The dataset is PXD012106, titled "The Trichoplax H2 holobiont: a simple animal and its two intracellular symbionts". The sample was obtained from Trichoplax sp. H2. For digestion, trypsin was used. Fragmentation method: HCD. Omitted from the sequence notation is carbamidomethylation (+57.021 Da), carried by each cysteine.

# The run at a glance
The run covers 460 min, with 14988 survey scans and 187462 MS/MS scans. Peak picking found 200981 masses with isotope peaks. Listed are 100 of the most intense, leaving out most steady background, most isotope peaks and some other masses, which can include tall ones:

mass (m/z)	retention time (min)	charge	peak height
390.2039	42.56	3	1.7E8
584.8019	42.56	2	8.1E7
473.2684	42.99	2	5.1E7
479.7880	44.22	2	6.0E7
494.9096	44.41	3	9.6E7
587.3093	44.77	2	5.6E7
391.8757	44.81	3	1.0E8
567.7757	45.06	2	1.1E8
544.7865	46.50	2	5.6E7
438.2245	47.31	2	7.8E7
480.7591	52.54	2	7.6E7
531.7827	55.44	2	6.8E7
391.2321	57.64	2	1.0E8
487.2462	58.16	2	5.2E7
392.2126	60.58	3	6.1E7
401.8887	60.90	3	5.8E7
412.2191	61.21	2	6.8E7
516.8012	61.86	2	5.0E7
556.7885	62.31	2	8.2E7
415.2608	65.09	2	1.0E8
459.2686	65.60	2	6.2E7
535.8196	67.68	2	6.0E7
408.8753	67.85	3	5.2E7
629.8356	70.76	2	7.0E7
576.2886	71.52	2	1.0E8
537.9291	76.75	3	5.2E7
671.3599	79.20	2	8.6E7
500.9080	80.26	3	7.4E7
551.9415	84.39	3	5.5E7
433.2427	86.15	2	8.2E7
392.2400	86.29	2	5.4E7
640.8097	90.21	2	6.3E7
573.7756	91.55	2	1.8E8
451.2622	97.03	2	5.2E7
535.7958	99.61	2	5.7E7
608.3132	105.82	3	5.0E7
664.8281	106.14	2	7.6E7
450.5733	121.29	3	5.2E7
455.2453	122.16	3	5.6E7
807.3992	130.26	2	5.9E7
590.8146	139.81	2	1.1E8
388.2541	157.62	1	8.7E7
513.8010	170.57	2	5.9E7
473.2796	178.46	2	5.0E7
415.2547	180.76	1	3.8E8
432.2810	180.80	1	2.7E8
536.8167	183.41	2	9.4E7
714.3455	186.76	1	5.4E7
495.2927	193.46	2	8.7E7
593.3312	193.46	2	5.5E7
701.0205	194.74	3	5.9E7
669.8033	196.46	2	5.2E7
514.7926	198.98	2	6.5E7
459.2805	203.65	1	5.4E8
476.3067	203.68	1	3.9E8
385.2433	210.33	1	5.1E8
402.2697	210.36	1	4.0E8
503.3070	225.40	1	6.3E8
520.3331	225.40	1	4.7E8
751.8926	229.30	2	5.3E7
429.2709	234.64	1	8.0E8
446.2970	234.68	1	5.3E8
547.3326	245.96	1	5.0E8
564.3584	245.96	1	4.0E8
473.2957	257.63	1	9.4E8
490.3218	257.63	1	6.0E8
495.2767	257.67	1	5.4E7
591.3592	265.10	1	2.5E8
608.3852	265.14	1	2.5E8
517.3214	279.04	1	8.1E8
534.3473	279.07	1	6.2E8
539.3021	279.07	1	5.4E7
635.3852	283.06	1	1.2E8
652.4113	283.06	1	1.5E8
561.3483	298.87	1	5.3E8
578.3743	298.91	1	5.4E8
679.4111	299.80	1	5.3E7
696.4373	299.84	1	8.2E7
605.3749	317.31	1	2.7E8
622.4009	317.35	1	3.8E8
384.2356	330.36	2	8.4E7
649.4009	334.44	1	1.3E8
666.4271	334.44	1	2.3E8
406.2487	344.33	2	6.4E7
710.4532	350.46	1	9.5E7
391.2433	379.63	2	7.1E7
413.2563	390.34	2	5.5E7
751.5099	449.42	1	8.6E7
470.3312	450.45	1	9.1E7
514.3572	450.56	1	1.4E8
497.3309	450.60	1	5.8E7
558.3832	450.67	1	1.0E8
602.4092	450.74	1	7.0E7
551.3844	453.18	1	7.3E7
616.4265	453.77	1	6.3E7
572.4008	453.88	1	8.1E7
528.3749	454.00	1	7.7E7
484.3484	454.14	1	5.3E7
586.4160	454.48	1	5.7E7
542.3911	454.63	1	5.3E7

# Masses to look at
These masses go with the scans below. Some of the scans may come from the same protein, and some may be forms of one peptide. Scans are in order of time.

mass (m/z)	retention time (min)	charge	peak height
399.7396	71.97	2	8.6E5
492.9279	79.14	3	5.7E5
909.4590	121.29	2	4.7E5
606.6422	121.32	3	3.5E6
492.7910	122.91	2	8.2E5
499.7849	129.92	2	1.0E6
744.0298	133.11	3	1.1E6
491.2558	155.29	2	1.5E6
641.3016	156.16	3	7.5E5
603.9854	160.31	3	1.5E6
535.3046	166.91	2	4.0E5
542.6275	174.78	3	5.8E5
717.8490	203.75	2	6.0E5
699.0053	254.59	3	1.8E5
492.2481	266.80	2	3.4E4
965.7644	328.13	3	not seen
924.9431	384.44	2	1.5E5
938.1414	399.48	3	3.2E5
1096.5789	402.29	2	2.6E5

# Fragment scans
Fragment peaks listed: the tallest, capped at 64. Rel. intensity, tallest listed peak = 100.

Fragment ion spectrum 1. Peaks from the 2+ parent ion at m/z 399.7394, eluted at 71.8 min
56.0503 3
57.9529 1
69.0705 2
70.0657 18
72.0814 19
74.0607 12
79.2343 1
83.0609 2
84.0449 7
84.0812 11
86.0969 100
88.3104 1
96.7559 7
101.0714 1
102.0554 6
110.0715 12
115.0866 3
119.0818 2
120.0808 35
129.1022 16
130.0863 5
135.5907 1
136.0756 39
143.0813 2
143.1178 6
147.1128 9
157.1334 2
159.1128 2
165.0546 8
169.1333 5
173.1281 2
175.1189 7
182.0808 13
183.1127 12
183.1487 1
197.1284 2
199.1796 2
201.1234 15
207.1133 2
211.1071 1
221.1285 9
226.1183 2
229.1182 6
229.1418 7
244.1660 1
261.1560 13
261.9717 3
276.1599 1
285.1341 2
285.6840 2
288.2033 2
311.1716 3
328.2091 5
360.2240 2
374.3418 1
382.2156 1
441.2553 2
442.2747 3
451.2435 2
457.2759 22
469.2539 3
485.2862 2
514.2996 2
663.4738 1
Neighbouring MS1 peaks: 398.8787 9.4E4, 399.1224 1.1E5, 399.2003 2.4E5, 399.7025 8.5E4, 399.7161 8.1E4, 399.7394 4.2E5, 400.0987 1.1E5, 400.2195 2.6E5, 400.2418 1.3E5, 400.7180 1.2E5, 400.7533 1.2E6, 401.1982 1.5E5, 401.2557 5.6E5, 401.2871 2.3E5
Candidates, best first:
  EVLPVNK (very high, 98%)
Matched peaks:
* 86.10 = Imm-L/I
* 457.28 = y4
* 72.08 = Imm-V
* 70.07 = Imm-P
* 129.10 = y1-H2O
* 201.12 = a2
* 261.16 = y2
* 84.08 = Imm-K-NH3
* 147.11 = y1
* 84.04 = Imm-E-H2O
* 229.14 = y4²⁺
* 102.06 = a1
* 229.12 = b2
* 130.09 = y1-NH3
* 169.13 = internal-PV-CO
* 311.17 = internal-PVN
* 360.22 = y3
* 285.68 = y5²⁺
* 197.13 = internal-PV
* 211.11 = b2-H2O

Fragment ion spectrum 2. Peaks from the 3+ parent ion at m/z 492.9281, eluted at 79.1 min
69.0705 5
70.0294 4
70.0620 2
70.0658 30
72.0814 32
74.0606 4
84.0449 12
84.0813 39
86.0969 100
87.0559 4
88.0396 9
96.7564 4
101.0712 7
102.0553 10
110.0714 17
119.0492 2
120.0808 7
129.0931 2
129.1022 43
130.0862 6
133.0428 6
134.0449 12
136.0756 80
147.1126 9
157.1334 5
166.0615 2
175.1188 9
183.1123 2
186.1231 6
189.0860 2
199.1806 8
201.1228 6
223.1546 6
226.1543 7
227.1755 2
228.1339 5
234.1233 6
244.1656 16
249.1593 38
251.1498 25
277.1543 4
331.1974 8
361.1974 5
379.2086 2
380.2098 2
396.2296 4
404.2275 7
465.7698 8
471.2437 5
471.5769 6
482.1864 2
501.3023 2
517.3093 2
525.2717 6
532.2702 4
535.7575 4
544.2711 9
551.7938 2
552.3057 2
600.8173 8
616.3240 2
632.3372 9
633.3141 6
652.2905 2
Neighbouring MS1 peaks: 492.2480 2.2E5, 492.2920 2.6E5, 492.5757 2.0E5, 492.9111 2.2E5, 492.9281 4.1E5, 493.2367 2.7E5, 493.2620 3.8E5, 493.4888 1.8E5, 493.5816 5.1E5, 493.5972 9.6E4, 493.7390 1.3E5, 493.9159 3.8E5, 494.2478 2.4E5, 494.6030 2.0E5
Candidates, best first:
  YIINNDKDAVSPK (very high, 99%)
Matched peaks:
* 86.10 = Imm-L/I
* 136.08 = Imm-Y
* 129.10 = y1-H2O
* 84.08 = Imm-K-NH3
* 249.16 = a2
* 72.08 = Imm-V
* 70.07 = Imm-P
* 244.17 = y2
* 544.27 = y10²⁺
* 147.11 = y1
* 88.04 = Imm-D
* 331.20 = y3
* 600.82 = y11²⁺
* 199.18 = internal-II-CO
* 226.15 = y2-H2O
* 130.09 = y1-NH3
* 228.13 = internal-IN
* 535.76 = y10-NH3²⁺
* 277.15 = b2
* 74.06 = y1²⁺
* 87.06 = Imm-N
* 616.32 = y6
* 227.18 = internal-II
* 501.30 = y5

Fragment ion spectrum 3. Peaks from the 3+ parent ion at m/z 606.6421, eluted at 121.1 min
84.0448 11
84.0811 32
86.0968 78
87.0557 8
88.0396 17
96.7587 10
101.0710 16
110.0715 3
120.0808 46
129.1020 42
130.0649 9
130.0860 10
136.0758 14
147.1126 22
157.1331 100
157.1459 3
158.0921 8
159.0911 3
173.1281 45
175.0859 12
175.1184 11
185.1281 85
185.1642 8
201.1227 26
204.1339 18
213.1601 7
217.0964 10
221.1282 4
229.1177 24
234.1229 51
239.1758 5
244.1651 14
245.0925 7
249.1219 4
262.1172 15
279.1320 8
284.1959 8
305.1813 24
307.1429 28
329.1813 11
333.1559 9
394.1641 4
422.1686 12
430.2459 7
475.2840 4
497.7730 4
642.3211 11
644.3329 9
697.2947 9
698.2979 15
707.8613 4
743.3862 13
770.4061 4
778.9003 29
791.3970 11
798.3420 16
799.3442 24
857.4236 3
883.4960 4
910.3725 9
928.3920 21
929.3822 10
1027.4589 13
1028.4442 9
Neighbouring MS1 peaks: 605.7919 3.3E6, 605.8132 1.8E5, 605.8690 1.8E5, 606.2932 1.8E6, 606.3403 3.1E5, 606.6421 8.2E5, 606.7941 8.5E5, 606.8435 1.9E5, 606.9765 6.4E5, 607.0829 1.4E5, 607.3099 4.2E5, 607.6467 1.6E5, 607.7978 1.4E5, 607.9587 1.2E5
Candidates, best first:
  NFAANADRPAVTDGITGK (high, 90%)
Matched peaks:
* 86.10 = Imm-L/I
* 234.12 = a2
* 120.08 = Imm-F
* 129.10 = y1-H2O
* 84.08 = Imm-K-NH3
* 778.90 = y16²⁺
* 201.12 = y4-NH3²⁺
* 305.18 = y3
* 147.11 = y1
* 204.13 = y2
* 88.04 = Imm-D
* 262.12 = b2
* 743.39 = y15²⁺
* 329.18 = internal-GITG
* 642.32 = y13-NH3²⁺
* 130.09 = y1-NH3
* 333.16 = b3
* 87.06 = a1
* 245.09 = b2-NH3
* 475.28 = y5
* 707.86 = y14²⁺
Probably co-isolated: ALVETFQDCK, 2+, precursor 605.79. Ions: b2 185.13, b3 284.20, y2 307.14, y3 422.17, y5 697.29, y6 798.34

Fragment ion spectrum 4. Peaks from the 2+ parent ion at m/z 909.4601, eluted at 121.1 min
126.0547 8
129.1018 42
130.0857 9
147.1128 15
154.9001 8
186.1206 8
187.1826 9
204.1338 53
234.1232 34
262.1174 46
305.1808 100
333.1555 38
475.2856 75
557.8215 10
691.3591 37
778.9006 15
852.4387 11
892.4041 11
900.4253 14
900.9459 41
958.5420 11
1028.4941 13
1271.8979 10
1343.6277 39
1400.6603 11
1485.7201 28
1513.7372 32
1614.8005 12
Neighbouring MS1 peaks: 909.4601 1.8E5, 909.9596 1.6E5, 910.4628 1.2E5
Same neutral mass as scan 3, at another charge and at about the same time. Recurring here: that scan's b2, b3, y1, y2, y3, y5 and y16²⁺.
Candidates, best first:
  NFAANADRPAVTDGITGK (very high, 99%)
Matched peaks:
* 305.18 = y3
* 475.29 = y5
* 204.13 = y2
* 262.12 = b2
* 129.10 = y1-H2O
* 900.95 = parent-NH3²⁺
* 1343.63 = b13
* 333.16 = b3
* 691.36 = y7
* 234.12 = a2
* 1513.74 = b15
* 147.11 = y1
* 778.90 = y16²⁺
* 1028.49 = b10
* 1614.80 = b16
* 1400.66 = b14
* 852.44 = y17²⁺
* 557.82 = y11²⁺
* 130.09 = y1-NH3

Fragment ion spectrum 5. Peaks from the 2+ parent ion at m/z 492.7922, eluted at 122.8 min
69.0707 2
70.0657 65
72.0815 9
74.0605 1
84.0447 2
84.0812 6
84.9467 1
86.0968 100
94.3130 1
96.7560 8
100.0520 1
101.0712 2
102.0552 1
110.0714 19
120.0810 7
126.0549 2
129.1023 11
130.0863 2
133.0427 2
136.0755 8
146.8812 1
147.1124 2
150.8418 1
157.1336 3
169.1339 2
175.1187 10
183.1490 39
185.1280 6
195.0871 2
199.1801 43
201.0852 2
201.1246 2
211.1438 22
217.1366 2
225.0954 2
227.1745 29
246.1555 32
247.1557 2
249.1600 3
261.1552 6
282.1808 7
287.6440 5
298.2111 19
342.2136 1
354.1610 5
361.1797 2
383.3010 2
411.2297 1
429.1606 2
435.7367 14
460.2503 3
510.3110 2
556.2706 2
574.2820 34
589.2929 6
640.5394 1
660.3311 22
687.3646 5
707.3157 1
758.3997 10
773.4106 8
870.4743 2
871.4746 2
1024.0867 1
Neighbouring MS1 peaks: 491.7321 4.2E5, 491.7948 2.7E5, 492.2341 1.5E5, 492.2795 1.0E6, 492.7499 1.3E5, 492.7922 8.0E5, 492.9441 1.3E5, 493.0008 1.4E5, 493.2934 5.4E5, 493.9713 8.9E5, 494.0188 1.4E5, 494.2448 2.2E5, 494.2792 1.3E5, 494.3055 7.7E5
Candidates, best first:
  LLAIPSENK (very high, 99%)
Matched peaks:
* 86.10 = Imm-L/I
* 70.07 = Imm-P
* 199.18 = a2
* 183.15 = internal-IP-CO
* 574.28 = y5
* 227.17 = b2
* 211.14 = internal-IP
* 298.21 = b3
* 129.10 = y1-H2O
* 758.40 = y7
* 282.18 = internal-AIP
* 185.13 = internal-LA
* 84.08 = Imm-K-NH3
* 261.16 = y2
* 287.64 = y5²⁺
* 687.36 = y6
* 157.13 = internal-LA-CO
* 84.04 = Imm-E-H2O
* 556.27 = y5-H2O
* 130.09 = y1-NH3
* 147.11 = y1
* 102.06 = Imm-E

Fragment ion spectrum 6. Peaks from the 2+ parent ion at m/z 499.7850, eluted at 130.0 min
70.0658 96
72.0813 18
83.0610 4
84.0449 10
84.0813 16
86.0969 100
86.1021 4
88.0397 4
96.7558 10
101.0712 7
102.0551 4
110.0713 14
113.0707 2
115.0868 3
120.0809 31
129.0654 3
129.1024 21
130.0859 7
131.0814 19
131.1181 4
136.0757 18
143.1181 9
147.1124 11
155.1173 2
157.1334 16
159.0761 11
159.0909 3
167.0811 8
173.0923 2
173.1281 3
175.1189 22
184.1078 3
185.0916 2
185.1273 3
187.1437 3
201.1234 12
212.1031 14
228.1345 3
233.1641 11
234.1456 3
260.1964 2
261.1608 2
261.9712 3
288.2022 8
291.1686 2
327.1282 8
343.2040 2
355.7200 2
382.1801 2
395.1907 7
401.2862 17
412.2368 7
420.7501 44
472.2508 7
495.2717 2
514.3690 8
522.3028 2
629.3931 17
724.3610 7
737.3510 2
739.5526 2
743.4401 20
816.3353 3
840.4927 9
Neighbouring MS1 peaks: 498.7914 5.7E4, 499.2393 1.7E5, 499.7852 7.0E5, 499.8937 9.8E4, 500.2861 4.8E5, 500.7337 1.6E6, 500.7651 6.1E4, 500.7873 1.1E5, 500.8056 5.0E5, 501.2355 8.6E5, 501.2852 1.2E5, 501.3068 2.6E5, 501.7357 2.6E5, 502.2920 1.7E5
Candidates, best first:
  ASPNDILIR (very high, 99%)
Matched peaks:
* 86.10 = Imm-L/I
* 70.07 = Imm-P
* 420.75 = y7²⁺
* 175.12 = y1
* 743.44 = y6
* 131.08 = a2
* 401.29 = y3
* 629.39 = y5
* 212.10 = internal-PN
* 159.08 = b2
* 840.49 = y7
* 288.20 = y2
* 327.13 = internal-PND
* 167.08 = internal-SP-H2O
* 514.37 = y4
* 412.24 = y7-NH3²⁺
* 88.04 = Imm-D
* 228.13 = a3
* 184.11 = internal-PN-CO
* 185.09 = internal-SP

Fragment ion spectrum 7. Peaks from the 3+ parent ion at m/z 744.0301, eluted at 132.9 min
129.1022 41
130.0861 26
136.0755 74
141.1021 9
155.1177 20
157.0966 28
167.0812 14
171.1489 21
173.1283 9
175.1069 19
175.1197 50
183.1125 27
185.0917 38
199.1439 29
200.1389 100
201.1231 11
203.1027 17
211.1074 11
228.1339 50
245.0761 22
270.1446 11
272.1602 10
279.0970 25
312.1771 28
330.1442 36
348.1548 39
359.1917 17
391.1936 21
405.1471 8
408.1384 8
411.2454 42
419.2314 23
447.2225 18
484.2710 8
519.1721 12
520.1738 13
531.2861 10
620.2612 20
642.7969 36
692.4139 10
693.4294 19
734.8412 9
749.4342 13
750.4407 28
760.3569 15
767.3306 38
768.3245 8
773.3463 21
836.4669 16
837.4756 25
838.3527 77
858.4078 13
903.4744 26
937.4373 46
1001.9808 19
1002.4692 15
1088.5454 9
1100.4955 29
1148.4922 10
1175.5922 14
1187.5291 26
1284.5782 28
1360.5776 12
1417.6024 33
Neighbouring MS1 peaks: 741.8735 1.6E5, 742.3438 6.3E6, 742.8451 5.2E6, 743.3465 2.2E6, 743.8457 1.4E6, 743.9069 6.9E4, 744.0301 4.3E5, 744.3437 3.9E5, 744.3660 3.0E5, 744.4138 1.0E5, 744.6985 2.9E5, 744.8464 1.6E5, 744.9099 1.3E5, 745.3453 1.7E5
Candidates, best first:
  NLSTVAVKGPDCEVNDEVQR (high, 90%)
Matched peaks:
* 200.14 = a2
* 228.13 = b2
* 175.12 = y1
* 1417.60 = y12
* 773.35 = y13²⁺
* 1001.98 = y18²⁺
* 359.19 = internal-STVA
* 760.36 = y6
* 858.41 = y15²⁺
* 1360.58 = y11
* 211.11 = b2-NH3
* 272.16 = internal-TVA
* 531.29 = y4
* 1148.49 = y9

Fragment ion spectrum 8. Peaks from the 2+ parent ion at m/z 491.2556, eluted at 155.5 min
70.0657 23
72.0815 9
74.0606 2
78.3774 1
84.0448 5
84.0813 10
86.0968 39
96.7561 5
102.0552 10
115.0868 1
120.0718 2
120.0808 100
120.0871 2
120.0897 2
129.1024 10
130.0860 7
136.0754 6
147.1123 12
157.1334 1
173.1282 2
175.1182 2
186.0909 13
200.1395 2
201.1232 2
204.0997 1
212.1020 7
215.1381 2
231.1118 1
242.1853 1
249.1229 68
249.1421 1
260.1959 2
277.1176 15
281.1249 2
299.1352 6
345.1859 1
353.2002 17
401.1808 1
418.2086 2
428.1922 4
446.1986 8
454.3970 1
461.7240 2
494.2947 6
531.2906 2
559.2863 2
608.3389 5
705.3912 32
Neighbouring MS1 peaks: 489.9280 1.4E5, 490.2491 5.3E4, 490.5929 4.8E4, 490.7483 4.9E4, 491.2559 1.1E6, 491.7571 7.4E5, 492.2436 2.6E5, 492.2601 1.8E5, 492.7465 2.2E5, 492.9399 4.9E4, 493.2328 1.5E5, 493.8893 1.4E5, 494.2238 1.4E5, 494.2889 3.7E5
Candidates, best first:
  FEPNSFLK (very high, 99%)
Matched peaks:
* 120.08 = Imm-F
* 249.12 = a2
* 86.10 = Imm-L/I
* 705.39 = y6
* 70.07 = Imm-P
* 353.20 = y6²⁺
* 277.12 = b2
* 147.11 = y1
* 84.08 = Imm-K-NH3
* 129.10 = y1-H2O
* 102.06 = Imm-E
* 446.20 = internal-PNSF
* 212.10 = internal-PN
* 130.09 = y1-NH3
* 494.29 = y4
* 299.14 = internal-PNS
* 608.34 = y5
* 84.04 = Imm-E-H2O
* 559.29 = internal-PNSFL
* 260.20 = y2
* 281.12 = internal-PNS-H2O
* 242.19 = y2-H2O

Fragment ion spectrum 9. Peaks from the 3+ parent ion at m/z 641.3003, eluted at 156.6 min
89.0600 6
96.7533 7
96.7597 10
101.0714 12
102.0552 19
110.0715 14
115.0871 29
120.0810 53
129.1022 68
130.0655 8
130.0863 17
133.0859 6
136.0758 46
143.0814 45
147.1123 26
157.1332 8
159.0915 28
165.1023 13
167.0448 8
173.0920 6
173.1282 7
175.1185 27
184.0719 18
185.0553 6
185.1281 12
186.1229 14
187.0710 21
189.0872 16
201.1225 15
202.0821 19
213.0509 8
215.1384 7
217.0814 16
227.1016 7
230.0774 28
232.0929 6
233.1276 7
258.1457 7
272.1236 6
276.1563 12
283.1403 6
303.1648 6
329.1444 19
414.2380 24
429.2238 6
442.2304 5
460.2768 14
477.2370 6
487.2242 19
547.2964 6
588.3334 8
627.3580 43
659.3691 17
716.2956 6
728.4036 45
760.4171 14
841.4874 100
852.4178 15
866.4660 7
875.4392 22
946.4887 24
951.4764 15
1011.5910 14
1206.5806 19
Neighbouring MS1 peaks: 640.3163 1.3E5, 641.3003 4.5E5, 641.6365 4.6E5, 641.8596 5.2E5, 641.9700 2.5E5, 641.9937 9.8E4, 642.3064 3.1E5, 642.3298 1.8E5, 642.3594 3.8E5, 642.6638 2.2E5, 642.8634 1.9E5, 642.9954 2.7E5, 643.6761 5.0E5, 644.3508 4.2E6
Candidates, best first:
  NDDGKWPYADTAQAIEK (very high, 99%)
Matched peaks:
* 129.10 = y1-H2O
* 136.08 = Imm-Y
* 159.09 = Imm-W
* 230.08 = b2
* 147.11 = y1
* 946.49 = y9
* 875.44 = y8
* 202.08 = a2
* 102.06 = Imm-E
* 1206.58 = y11
* 130.09 = y1-NH3
* 659.37 = y6
* 460.28 = y4
* 760.42 = y7
* 101.07 = Imm-Q
* 276.16 = y2
* 130.07 = y2-NH3²⁺
* 588.33 = y5
* 213.05 = b2-NH3
* 258.15 = y2-H2O
* 429.22 = y8-H2O²⁺
* 716.30 = b6
Probably co-isolated: AAEGILTPQLNR, 2+, precursor 641.86. Ions: b2 143.08, y1 175.12, b3 272.12, b4 329.14, b5 442.23, y5 627.36, y6 728.40, y7 841.49, y9 1011.59

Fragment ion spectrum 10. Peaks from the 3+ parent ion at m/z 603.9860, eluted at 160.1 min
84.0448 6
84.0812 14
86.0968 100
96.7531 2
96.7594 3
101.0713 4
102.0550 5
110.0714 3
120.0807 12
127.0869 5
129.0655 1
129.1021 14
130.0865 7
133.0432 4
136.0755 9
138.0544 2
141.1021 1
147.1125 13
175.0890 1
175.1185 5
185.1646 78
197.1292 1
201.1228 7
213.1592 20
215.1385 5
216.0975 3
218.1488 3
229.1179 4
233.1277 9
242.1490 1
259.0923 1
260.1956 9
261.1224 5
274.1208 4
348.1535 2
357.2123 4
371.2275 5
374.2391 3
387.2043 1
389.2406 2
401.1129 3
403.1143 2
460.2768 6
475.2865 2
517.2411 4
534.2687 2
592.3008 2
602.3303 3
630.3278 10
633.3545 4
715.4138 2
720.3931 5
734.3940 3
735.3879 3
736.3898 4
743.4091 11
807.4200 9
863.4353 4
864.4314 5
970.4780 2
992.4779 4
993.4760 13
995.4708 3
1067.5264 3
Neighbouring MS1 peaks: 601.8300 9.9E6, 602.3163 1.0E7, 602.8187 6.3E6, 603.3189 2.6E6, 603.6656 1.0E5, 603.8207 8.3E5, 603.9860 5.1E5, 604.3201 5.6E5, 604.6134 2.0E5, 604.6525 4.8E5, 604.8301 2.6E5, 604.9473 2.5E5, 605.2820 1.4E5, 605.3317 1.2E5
Candidates, best first:
  KDICILPYSSGTTGVAK (very high, 99%)
Matched peaks:
* 86.10 = Imm-L/I
* 84.08 = Imm-K-NH3
* 129.10 = y1-H2O
* 147.11 = y1
* 743.41 = b6
* 630.33 = b5
* 233.13 = internal-PY-CO
* 136.08 = Imm-Y
* 807.42 = y9
* 130.09 = y1-NH3
* 201.12 = y2-NH3
* 720.39 = y8
* 261.12 = internal-PY
* 357.21 = b3
* 274.12 = internal-IC
* 633.35 = y7
* 517.24 = b4
* 229.12 = internal-DI
* 133.04 = Imm-C(cam)
* 218.15 = y2
* 1067.53 = y11
* 602.33 = a5
* 374.24 = y4
* 475.29 = y5
* 348.15 = internal-PYS
* 970.48 = y10
* 534.27 = y11²⁺
* 715.41 = a6
* 387.20 = internal-ICI

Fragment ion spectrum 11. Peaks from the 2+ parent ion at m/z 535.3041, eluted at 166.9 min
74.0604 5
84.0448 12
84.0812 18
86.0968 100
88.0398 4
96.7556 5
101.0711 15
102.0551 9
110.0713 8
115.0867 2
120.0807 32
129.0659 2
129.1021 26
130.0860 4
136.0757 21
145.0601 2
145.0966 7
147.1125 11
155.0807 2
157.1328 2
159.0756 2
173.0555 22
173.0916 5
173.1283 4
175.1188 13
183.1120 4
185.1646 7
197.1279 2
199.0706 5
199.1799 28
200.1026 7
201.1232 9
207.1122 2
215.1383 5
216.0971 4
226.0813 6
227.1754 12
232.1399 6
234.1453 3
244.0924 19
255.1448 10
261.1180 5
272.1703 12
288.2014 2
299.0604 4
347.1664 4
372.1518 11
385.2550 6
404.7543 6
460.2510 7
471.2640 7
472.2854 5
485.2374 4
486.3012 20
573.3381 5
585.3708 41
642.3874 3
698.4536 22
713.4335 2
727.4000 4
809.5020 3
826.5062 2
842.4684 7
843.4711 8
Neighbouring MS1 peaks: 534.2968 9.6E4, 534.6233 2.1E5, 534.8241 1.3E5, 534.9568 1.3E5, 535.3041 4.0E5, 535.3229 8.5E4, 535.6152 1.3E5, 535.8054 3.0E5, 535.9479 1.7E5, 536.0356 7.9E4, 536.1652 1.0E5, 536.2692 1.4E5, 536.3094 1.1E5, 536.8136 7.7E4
Candidates, best first:
  DGAQIVTLPR (very high, 99%)
Matched peaks:
* 86.10 = Imm-L/I
* 585.37 = y5
* 173.06 = b2
* 698.45 = y6
* 486.30 = y4
* 244.09 = b3
* 101.07 = Imm-Q
* 175.12 = y1
* 272.17 = y2
* 84.04 = Imm-Q-NH3
* 372.15 = b4
* 255.14 = y2-NH3
* 201.12 = internal-VT
* 200.10 = internal-AQ
* 404.75 = y7-H2O²⁺
* 385.26 = y3
* 226.08 = b3-H2O
* 74.06 = Imm-T
* 215.14 = internal-TL
* 88.04 = a1
* 485.24 = b5
* 183.11 = internal-VT-H2O
* 216.10 = a3
* 173.13 = internal-VT-CO
* 826.51 = y7
* 129.07 = internal-GA
* 197.13 = internal-TL-H2O
* 145.06 = a2

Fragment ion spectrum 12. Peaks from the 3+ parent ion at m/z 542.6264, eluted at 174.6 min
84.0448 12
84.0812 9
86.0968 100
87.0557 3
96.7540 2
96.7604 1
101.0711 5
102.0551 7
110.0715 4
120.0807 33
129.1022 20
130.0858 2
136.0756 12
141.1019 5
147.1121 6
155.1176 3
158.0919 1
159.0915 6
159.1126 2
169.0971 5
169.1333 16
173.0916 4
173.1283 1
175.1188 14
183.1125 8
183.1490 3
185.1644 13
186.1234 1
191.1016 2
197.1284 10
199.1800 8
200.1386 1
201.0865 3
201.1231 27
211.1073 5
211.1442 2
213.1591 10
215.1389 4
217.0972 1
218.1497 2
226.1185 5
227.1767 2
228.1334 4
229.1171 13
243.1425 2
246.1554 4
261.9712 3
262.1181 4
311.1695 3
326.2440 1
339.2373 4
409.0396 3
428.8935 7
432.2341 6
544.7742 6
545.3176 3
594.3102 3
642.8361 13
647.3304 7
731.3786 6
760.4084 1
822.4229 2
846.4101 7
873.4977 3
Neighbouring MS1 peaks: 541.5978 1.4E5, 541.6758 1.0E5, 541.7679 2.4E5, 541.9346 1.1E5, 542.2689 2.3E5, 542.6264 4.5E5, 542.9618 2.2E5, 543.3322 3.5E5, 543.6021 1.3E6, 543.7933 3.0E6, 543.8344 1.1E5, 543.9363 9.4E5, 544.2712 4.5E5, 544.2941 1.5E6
Candidates, best first:
  EVLPVNKDGELWAR (very high, 99%)
Matched peaks:
* 86.10 = Imm-L/I
* 201.12 = a2
* 169.13 = internal-PV-CO
* 175.12 = y1
* 185.16 = internal-VL-CO
* 642.84 = y11²⁺
* 229.12 = b2
* 84.04 = Imm-E-H2O
* 213.16 = internal-VL
* 197.13 = internal-PV
* 84.08 = Imm-K-NH3
* 428.89 = y11³⁺
* 102.06 = a1
* 846.41 = y7
* 544.77 = y9²⁺
* 432.23 = y3
* 159.09 = Imm-W
* 731.38 = y6
* 211.11 = b2-H2O
* 246.16 = y2
* 545.32 = y4
* 311.17 = internal-PVN
* 594.31 = y10²⁺
* 87.06 = Imm-N
* 183.15 = internal-LP-CO
* 211.14 = internal-LP
* 243.14 = internal-NK
* 158.09 = y1-NH3

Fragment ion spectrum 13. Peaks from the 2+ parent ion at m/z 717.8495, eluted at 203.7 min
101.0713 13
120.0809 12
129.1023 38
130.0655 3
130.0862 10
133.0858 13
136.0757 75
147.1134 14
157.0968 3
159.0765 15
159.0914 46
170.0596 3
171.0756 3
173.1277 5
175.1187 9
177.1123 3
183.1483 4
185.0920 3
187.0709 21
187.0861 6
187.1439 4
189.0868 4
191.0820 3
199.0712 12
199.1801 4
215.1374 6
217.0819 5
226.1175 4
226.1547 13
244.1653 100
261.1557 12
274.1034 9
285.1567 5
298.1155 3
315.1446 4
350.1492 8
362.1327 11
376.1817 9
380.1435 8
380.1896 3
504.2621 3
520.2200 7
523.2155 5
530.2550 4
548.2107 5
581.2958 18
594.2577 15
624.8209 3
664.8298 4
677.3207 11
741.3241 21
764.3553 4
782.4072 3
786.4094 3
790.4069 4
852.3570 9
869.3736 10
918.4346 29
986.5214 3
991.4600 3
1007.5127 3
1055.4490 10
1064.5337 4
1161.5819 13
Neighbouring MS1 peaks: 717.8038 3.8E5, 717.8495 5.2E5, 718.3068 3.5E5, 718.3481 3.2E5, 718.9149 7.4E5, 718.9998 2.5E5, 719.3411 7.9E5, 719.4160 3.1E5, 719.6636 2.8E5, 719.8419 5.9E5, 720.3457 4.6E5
Candidates, best first:
  DASPGPQYFIDPK (very high, 99%)
Matched peaks:
* 244.17 = y2
* 136.08 = Imm-Y
* 129.10 = y1-H2O
* 187.07 = b2
* 581.30 = y10²⁺
* 159.08 = a2
* 147.11 = y1
* 226.15 = y2-H2O
* 1161.58 = y10
* 101.07 = Imm-Q
* 120.08 = Imm-F
* 130.09 = y1-NH3
* 274.10 = b3
* 226.12 = internal-PQ
* 1064.53 = y9
* 764.36 = internal-PQYFID
* 782.41 = y6
* 504.26 = y8²⁺
* 624.82 = y11²⁺
* 1007.51 = y8
* 185.09 = internal-SP
* 380.19 = internal-PGPQ
* 157.10 = internal-SP-CO
Probably co-isolated: ESYWQFAM(+15.99)DGGK, 2+, precursor 717.80. Ions: b2 217.08, y3 261.16, y4 376.18, b3 380.14, y5 523.22, y6 594.26, y7 741.32

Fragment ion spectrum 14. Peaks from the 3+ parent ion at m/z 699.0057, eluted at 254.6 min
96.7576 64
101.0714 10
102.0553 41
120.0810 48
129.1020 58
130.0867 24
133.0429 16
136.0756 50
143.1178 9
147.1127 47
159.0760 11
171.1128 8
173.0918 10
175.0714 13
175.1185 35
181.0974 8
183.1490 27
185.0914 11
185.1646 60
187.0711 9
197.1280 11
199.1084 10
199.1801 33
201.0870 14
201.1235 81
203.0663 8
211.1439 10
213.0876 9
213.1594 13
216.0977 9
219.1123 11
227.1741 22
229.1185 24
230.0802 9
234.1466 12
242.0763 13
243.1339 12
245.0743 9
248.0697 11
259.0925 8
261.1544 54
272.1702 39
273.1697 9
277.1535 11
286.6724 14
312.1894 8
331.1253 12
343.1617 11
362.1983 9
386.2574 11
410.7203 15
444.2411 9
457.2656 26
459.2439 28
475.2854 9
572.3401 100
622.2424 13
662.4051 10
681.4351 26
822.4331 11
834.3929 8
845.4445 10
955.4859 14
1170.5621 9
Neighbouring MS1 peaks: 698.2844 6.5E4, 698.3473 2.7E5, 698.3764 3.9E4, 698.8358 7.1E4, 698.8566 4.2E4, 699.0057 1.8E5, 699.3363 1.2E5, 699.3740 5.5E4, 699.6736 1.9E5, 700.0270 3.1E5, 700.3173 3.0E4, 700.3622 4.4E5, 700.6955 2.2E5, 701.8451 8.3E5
Candidates, best first:
  DSGAQYLVAEESCIPTINK (very high, 99%)
Matched peaks:
* 572.34 = y5
* 129.10 = y1-H2O
* 261.15 = y2
* 136.08 = Imm-Y
* 147.11 = y1
* 102.06 = Imm-E
* 130.09 = y1-NH3
* 133.04 = Imm-C(cam)
* 286.67 = y5²⁺
* 175.07 = a2
* 622.24 = b6
* 242.08 = b3-H2O
* 331.13 = b4
* 101.07 = Imm-Q
* 845.44 = y7
* 216.10 = internal-SGA
* 475.29 = y4
* 834.39 = b8
* 203.07 = b2
* 312.19 = internal-IPT

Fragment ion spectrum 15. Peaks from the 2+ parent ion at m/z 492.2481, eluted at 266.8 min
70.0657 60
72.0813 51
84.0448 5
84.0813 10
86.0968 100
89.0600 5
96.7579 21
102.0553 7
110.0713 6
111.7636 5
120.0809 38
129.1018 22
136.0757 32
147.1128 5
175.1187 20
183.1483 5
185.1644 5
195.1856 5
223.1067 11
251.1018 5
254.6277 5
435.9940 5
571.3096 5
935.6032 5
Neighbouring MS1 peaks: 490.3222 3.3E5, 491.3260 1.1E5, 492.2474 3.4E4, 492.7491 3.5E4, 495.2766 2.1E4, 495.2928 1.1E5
Candidates, best first: no confident match

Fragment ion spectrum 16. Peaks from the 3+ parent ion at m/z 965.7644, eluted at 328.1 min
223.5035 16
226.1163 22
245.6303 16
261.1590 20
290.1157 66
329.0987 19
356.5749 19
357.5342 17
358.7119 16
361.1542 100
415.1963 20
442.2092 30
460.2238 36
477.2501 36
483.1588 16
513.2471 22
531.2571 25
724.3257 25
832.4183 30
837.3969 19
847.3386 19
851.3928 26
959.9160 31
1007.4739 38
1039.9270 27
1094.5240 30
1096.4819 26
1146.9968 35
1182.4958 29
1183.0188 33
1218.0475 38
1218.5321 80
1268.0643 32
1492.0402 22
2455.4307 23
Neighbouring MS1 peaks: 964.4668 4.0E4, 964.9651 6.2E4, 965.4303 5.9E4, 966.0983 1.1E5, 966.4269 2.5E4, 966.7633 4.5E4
Candidates, best first: no peptide assigned
Part of the spectrum fits: TGMAVAATLCINDEGDMHGVSTADCAVK, 3+, precursor 965.43. Ions: b3 290.12, b4 361.15, b5 460.22, y4 477.25, b6 531.26, y8 851.39

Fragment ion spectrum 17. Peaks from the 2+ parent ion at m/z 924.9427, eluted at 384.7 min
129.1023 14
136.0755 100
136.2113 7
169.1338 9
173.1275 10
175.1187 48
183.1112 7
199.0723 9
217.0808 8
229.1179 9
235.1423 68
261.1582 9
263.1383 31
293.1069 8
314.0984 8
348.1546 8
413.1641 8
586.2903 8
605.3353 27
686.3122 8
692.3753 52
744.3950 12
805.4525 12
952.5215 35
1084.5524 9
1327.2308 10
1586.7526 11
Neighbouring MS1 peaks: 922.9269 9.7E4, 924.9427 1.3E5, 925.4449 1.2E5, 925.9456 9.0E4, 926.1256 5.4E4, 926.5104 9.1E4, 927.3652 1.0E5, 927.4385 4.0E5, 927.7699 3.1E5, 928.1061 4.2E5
Candidates, best first:
  YVFDENEFLSPYGIR (high, 90%)
Matched peaks:
* 136.08 = Imm-Y
* 235.14 = a2
* 692.38 = y6
* 175.12 = y1
* 952.52 = y8
* 263.14 = b2
* 605.34 = y5
* 805.45 = y7
* 1586.75 = y13
* 261.16 = internal-FL
* 348.15 = internal-SPY

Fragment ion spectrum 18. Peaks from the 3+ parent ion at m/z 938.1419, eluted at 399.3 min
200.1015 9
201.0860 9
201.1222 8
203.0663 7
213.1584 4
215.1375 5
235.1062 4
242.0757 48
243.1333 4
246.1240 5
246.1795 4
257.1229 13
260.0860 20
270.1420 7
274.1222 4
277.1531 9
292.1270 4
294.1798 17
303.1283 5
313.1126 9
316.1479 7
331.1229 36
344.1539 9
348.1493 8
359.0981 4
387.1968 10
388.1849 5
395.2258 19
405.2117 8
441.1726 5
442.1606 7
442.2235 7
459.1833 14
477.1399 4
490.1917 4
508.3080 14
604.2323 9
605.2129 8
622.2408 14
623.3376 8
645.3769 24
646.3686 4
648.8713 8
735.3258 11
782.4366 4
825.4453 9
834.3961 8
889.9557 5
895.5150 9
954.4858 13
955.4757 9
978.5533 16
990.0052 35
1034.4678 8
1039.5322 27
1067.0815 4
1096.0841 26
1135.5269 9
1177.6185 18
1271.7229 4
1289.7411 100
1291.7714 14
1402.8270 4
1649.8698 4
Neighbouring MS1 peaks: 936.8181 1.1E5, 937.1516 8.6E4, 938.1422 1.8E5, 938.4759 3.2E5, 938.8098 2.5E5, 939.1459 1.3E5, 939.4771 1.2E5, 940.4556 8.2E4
Relative to scan 14, the neutral mass is about 717.41 Da heavier. Shared peaks include that scan's b2, b4, b6 and b8. Shifted by that mass, divided by the ion's charge: that scan's y2 to 978.55 (y8 here), y5 to 1289.74 (y11 here), y5²⁺ to 645.38 (y11²⁺ here).
Candidates, best first:
  DSGAQYLVAEESCIPTINKLDITFK (very high, 99%)
Matched peaks:
* 1289.74 = y11
* 242.08 = b3-H2O
* 331.12 = b4
* 990.01 = y17²⁺
* 1039.53 = y18²⁺
* 1096.08 = y19²⁺
* 645.38 = y11²⁺
* 260.09 = b3
* 395.23 = y3
* 1177.62 = y20²⁺
* 294.18 = y2
* 978.55 = y8
* 508.31 = y4
* 459.18 = b5
* 622.24 = b6
* 954.49 = y16²⁺
* 257.12 = internal-GAQ
* 735.33 = b7
* 313.11 = b4-H2O
* 277.15 = y2-NH3
* 201.09 = internal-AE
* 825.45 = y14²⁺
* 200.10 = internal-AQ
* 344.15 = internal-SGAQ
* 604.23 = b6-H2O
* 605.21 = b6-NH3
* 834.40 = b8
* 405.21 = internal-QYL
* 623.34 = y5
* 1034.47 = b10
* 203.07 = b2
* 442.16 = b5-NH3
* 889.96 = y15²⁺
* 303.13 = a4
* 441.17 = b5-H2O
* 246.12 = internal-CI-CO
* 215.14 = internal-TI
* 274.12 = internal-CI
* 1649.87 = y14
* 213.16 = internal-LV
* 1402.83 = y12
* 292.13 = internal-QY
* 1271.72 = y11-H2O
* 490.19 = internal-ESCI

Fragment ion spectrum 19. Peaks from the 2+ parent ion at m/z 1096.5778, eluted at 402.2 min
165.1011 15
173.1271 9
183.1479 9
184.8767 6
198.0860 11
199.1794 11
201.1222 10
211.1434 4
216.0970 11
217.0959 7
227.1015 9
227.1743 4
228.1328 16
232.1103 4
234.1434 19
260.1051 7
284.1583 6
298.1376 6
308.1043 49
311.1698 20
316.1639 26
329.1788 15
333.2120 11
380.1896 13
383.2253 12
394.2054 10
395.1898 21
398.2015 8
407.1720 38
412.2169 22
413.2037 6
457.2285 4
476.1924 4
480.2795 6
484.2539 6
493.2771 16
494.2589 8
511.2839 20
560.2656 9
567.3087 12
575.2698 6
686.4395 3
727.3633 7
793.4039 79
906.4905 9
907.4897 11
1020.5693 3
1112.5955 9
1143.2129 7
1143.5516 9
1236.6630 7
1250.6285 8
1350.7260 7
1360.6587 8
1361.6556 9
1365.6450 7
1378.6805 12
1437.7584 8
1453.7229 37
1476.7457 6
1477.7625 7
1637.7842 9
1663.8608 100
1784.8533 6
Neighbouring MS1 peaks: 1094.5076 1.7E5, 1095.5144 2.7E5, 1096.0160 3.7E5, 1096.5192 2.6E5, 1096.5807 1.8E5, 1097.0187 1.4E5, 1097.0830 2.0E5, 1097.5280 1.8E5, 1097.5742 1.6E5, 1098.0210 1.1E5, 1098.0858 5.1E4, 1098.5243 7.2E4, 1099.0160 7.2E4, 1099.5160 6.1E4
Candidates, best first:
  QSITVPIPEDISLYQFVSR (high, 90%)
Matched peaks:
* 1663.86 = y14
* 1453.72 = y12
* 412.22 = b4-H2O
* 511.28 = b5-H2O
* 311.17 = b3-H2O
* 329.18 = b3
* 216.10 = b2
* 198.09 = b2-H2O
* 1112.60 = y9
* 727.36 = y12²⁺
* 413.20 = b4-NH3

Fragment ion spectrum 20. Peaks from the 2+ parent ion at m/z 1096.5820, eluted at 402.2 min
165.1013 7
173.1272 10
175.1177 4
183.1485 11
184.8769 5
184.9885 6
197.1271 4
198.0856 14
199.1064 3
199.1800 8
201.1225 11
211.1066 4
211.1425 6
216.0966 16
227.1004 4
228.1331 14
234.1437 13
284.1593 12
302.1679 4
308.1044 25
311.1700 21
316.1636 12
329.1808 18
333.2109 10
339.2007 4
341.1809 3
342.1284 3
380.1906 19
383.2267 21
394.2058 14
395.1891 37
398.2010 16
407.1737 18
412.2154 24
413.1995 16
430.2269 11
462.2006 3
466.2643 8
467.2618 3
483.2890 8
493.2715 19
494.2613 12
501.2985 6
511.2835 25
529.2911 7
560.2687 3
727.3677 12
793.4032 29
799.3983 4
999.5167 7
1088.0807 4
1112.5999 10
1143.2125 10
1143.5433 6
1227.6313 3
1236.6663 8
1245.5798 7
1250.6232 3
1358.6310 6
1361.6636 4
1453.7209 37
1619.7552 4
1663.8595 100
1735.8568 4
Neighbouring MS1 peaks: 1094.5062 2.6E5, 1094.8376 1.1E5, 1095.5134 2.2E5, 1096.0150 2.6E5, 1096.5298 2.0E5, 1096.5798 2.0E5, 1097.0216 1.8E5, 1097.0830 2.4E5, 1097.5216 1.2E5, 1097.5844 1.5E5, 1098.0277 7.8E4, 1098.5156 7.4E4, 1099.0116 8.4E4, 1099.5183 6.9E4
The same precursor as scan 19 and at about the same time. Recurring here: scan 19's b2, b3, y9, y12, y12²⁺ and y14.
Candidates, best first:
  QSITVPIPEDISLYQFVSR (very high, 99%)
Matched peaks:
* 1663.86 = y14
* 1453.72 = y12
* 511.28 = b5-H2O
* 412.22 = b4-H2O
* 311.17 = b3-H2O
* 329.18 = b3
* 216.10 = b2
* 413.20 = b4-NH3
* 198.09 = b2-H2O
* 284.16 = internal-SIT-H2O
* 727.37 = y12²⁺
* 430.23 = b4
* 201.12 = internal-SI
* 183.15 = internal-PI-CO
* 1112.60 = y9
* 173.13 = internal-SI-CO
* 529.29 = b5
* 999.52 = y8
* 501.30 = a5
* 211.14 = internal-PI
* 227.10 = internal-PE
* 175.12 = y1
* 302.17 = internal-SIT
* 197.13 = internal-VP
* 799.40 = y6
* 199.11 = internal-PE-CO
* 1227.63 = y10
* 342.13 = internal-PED

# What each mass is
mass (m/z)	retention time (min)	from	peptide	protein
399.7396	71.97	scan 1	EVLPVNK	Luciferin 4-monooxygenase (B3S5F9)
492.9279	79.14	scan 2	YIINNDKDAVSPK	Uncharacterized protein (B3S578)
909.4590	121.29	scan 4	NFAANADRPAVTDGITGK	Luciferin 4-monooxygenase (B3S5F9)
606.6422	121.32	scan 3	NFAANADRPAVTDGITGK	Luciferin 4-monooxygenase (B3S5F9)
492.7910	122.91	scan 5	LLAIPSENK	Uncharacterized protein (B3S578)
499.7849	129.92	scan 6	ASPNDILIR	Uncharacterized protein (B3S578)
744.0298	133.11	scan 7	NLSTVAVKGPDCEVNDEVQR	DJ-1/PfpI domain-containing protein (B3S2W2)
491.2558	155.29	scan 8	FEPNSFLK	Luciferin 4-monooxygenase (B3S5F9)
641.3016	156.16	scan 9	NDDGKWPYADTAQAIEK	DJ-1/PfpI domain-containing protein (B3S2W2)
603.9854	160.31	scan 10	KDICILPYSSGTTGVAK	Luciferin 4-monooxygenase (B3S5F9)
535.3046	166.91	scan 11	DGAQIVTLPR	Luciferin 4-monooxygenase (B3S5F9)
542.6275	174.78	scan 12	EVLPVNKDGELWAR	Luciferin 4-monooxygenase (B3S5F9)
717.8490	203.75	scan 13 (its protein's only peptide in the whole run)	DASPGPQYFIDPK	Outer dense fiber protein 3 (B3RSS7) (rests on one peptide)
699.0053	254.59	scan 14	DSGAQYLVAEESCIPTINK	Luciferin 4-monooxygenase (B3S5F9)
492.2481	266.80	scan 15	unknown	-
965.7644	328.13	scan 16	unknown	-
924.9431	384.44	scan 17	YVFDENEFLSPYGIR	Uncharacterized protein (B3S578)
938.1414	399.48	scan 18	DSGAQYLVAEESCIPTINKLDITFK	Luciferin 4-monooxygenase (B3S5F9)
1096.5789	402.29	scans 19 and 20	QSITVPIPEDISLYQFVSR	Luciferin 4-monooxygenase (B3S5F9)

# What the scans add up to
- Scans 1, 3, 4, 8, 10, 11, 12, 14, 18, 19 and 20: 9 peptides of Luciferin 4-monooxygenase (TRIADDRAFT_29779, B3S5F9, Trichoplax adhaerens). These scans cover residues 7-43, 114-138, 173-189, 242-259 and 365-378 of its 531 residues.
- Scans 2, 5, 6 and 17: 4 peptides of Uncharacterized protein (TRIADDRAFT_64174, B3S578, Trichoplax adhaerens). These scans cover residues 206-214, 316-328, 726-734 and 741-755 of its 917 residues.
- Scans 7 and 9: 2 peptides of DJ-1/PfpI domain-containing protein (TRIADDRAFT_28263, B3S2W2, Trichoplax adhaerens). These scans cover residues 95-114 and 152-168 of its 227 residues.